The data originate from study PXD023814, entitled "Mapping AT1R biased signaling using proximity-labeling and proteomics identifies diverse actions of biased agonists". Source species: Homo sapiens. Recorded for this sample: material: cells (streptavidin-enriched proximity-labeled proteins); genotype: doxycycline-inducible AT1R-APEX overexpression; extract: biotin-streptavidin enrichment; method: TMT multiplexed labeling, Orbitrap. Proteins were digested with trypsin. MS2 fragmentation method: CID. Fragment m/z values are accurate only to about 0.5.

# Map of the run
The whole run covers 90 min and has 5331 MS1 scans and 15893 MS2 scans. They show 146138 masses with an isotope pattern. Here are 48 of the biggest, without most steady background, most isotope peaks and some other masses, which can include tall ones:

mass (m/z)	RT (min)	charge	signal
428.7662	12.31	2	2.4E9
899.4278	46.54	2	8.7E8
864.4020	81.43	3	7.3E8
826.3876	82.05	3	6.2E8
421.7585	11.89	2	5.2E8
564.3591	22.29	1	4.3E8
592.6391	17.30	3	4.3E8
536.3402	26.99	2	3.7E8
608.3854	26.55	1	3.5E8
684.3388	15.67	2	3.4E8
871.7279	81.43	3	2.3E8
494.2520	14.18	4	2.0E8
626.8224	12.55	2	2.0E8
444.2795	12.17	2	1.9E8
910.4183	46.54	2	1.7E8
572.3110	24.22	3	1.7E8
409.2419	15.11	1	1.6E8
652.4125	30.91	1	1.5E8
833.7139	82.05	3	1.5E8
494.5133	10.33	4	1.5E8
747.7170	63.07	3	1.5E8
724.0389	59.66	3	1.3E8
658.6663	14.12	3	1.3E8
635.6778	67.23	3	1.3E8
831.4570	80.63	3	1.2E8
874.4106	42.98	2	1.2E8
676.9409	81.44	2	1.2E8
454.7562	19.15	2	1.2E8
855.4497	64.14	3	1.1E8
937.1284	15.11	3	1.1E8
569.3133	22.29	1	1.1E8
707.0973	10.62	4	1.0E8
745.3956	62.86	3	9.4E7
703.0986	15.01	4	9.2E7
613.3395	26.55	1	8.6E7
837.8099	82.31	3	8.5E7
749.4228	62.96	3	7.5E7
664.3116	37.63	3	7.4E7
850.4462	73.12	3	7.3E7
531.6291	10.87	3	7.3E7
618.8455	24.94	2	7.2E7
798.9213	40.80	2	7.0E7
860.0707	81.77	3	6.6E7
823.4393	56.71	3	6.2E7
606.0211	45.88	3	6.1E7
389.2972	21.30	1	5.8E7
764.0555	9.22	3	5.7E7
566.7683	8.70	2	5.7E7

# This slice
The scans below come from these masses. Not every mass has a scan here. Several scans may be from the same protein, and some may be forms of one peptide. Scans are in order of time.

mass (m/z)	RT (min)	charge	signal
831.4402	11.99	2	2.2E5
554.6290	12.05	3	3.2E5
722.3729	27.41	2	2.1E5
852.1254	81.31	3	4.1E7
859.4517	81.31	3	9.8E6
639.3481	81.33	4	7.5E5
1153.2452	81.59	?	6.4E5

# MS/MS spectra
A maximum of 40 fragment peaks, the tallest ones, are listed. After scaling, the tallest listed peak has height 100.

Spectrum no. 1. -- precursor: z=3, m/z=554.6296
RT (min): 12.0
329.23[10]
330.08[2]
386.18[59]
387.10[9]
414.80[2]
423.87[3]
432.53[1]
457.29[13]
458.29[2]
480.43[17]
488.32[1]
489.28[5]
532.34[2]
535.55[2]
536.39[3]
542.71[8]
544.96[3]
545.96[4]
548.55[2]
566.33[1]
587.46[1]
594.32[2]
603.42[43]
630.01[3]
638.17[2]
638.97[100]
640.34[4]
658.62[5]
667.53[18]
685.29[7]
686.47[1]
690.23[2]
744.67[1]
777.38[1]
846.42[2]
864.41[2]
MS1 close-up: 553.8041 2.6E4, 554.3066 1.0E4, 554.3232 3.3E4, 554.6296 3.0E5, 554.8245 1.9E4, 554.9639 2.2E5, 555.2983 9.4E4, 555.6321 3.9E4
Proposed peptide: [TMT6plex]-SSQSASSLEVAGPGR
Est. probability: 99%
Other possibilities: none close
Marked peaks:
329.23[10] = y3
330.08[2] = ?
386.18[59] = y4
387.10[9] = y4 M+1
414.80[2] = ?
423.87[3] = b7-H2O^2
432.53[1] = ?
457.29[13] = y5
458.29[2] = y5 M+1
480.43[17] = b8-H2O^2
488.32[1] = ?
489.28[5] = b8^2
532.34[2] = b3
535.55[2] = ?
536.39[3] = ?
542.71[8] = ?
544.96[3] = b9-H2O^2
545.96[4] = ?
548.55[2] = ?
566.33[1] = ?
587.46[1] = ?
594.32[2] = ?
603.42[43] = b10^2
630.01[3] = ?
638.17[2] = ?
638.97[100] = b11^2
640.34[4] = ?
658.62[5] = ?
667.53[18] = b12^2
685.29[7] = y7
686.47[1] = y7 M+1
690.23[2] = b5
744.67[1] = ?
777.38[1] = ?
846.42[2] = ?
864.41[2] = ?

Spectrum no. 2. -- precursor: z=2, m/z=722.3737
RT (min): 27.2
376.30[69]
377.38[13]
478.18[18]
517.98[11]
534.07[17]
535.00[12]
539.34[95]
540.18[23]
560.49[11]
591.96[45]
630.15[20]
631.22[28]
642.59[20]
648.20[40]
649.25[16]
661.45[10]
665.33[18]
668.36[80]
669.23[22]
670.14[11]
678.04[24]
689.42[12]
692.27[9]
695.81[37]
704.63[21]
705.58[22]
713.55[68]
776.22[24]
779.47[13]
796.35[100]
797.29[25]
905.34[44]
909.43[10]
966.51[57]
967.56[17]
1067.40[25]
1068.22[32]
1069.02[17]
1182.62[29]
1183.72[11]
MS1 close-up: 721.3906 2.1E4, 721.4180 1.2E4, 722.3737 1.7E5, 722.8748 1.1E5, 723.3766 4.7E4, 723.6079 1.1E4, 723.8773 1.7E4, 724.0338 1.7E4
Proposed peptide: NFDTGLQEYK[TMT6plex]
Est. probability: 99%
Other possibilities: none close
Marked peaks:
376.30[69] = y1
377.38[13] = y1 M+1
478.18[18] = b4
517.98[11] = ?
534.07[17] = ?
535.00[12] = ?
539.34[95] = y2
540.18[23] = y2 M+1
560.49[11] = ?
591.96[45] = y8^2
630.15[20] = b6-H2O
631.22[28] = b6-NH3
642.59[20] = ?
648.20[40] = b6
649.25[16] = b6 M+1
661.45[10] = ?
665.33[18] = y9^2
668.36[80] = y3
669.23[22] = y3 M+1
670.14[11] = ?
678.04[24] = ?
689.42[12] = ?
692.27[9] = ?
695.81[37] = ?
704.63[21] = ?
705.58[22] = ?
713.55[68] = precursor-H2O^2
776.22[24] = b7
779.47[13] = ?
796.35[100] = y4
797.29[25] = y4 M+1
905.34[44] = b8
909.43[10] = y5
966.51[57] = y6
967.56[17] = y6 M+1
1067.40[25] = y7
1068.22[32] = ?
1069.02[17] = ?
1182.62[29] = y8
1183.72[11] = y8 M+1

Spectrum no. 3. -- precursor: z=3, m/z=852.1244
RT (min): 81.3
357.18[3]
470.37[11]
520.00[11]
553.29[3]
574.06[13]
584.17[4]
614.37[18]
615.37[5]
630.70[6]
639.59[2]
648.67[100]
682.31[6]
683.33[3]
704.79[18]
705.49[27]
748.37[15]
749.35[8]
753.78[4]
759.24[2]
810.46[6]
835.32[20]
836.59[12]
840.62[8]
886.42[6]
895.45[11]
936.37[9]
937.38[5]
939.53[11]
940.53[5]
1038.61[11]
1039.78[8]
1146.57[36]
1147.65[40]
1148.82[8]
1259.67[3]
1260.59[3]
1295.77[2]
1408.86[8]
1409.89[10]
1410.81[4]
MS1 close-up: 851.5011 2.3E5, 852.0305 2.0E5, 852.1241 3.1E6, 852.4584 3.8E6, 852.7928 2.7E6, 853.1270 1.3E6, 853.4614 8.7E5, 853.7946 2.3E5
Proposed peptide: [TMT6plex]-STPVPEVVQELPLTSPVDDFR
Est. probability: 90%
Other possibilities: none close
Marked peaks:
357.18[3] = ?
470.37[11] = b7^2
520.00[11] = b8^2
553.29[3] = ?
574.06[13] = y10^2
584.17[4] = ?
614.37[18] = b4
615.37[5] = b4 M+1
630.70[6] = ?
639.59[2] = b10-H2O^2
648.67[100] = b10^2
682.31[6] = ?
683.33[3] = ?
704.79[18] = b11^2
705.49[27] = ?
748.37[15] = y6
749.35[8] = y6 M+1
753.78[4] = ?
759.24[2] = y13^2
810.46[6] = b13^2
835.32[20] = y7
836.59[12] = ?
840.62[8] = b6
886.42[6] = ?
895.45[11] = b15-H2O^2 or b15-NH3^2
936.37[9] = y8
937.38[5] = y8 M+1
939.53[11] = b7
940.53[5] = b7 M+1
1038.61[11] = b8
1039.78[8] = b8 M+1
1146.57[36] = y10
1147.65[40] = ?
1148.82[8] = ?
1259.67[3] = y11
1260.59[3] = ?
1295.77[2] = b10
1408.86[8] = b11
1409.89[10] = ?
1410.81[4] = ?

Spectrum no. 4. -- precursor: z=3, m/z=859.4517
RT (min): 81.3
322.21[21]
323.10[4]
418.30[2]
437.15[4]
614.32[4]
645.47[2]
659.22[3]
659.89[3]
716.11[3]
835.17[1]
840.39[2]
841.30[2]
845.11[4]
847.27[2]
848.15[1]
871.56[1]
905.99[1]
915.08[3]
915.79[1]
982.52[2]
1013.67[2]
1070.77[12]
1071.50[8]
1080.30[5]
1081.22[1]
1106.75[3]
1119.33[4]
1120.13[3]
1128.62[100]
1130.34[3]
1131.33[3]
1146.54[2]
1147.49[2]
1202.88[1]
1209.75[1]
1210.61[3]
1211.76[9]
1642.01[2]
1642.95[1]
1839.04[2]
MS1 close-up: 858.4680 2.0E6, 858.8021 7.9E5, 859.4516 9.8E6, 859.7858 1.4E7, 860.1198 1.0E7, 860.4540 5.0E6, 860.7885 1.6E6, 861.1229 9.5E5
Proposed peptide: [TMT6plex]-STPVPEVVQELPLTSPVDDFR with a sodium ion in place of a proton (+21.982 Da); the site is not settled
Est. probability: 40%
Other possibilities: none close
Marked peaks:
322.21[21] = y2
323.10[4] = ?
418.30[2] = ?
437.15[4] = y3
614.32[4] = b4
645.47[2] = ?
659.22[3] = b10^2
659.89[3] = ?
716.11[3] = b11^2
835.17[1] = ?
840.39[2] = b6
841.30[2] = ?
845.11[4] = ?
847.27[2] = ?
848.15[1] = ?
871.56[1] = ?
905.99[1] = ?
915.08[3] = b15^2
915.79[1] = ?
982.52[2] = ?
1013.67[2] = ?
1070.77[12] = b18^2
1071.50[8] = y19-NH3^2 or y19-H2O^2
1080.30[5] = y19^2
1081.22[1] = ?
1106.75[3] = ?
1119.33[4] = ?
1120.13[3] = ?
1128.62[100] = ?
1130.34[3] = y20^2
1131.33[3] = ?
1146.54[2] = y10
1147.49[2] = ?
1202.88[1] = ?
1209.75[1] = ?
1210.61[3] = ?
1211.76[9] = ?
1642.01[2] = ?
1642.95[1] = ?
1839.04[2] = ?

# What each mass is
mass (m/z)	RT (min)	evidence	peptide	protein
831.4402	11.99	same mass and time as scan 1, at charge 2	[TMT6plex]-SSQSASSLEVAGPGR	BCAR1
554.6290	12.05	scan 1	[TMT6plex]-SSQSASSLEVAGPGR	BCAR1
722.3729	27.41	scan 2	NFDTGLQEYK[TMT6plex]	OCLN
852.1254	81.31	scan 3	[TMT6plex]-STPVPEVVQELPLTSPVDDFR	OCLN
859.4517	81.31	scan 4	[TMT6plex]-STPVPEVVQELPLTSPVDDFR, carrying a sodium ion in place of a proton (+21.982 Da) at an undetermined site (only a guess)	OCLN, if the peptide is right
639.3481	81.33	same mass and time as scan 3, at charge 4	[TMT6plex]-STPVPEVVQELPLTSPVDDFR	OCLN
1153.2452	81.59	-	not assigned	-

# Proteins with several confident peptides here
- Scans 2 and 3: 2 peptides of Occludin (OCLN, Q16625). These scans cover residues 344-364 and 435-444 of its 522 residues. Scan 4 may belong here too.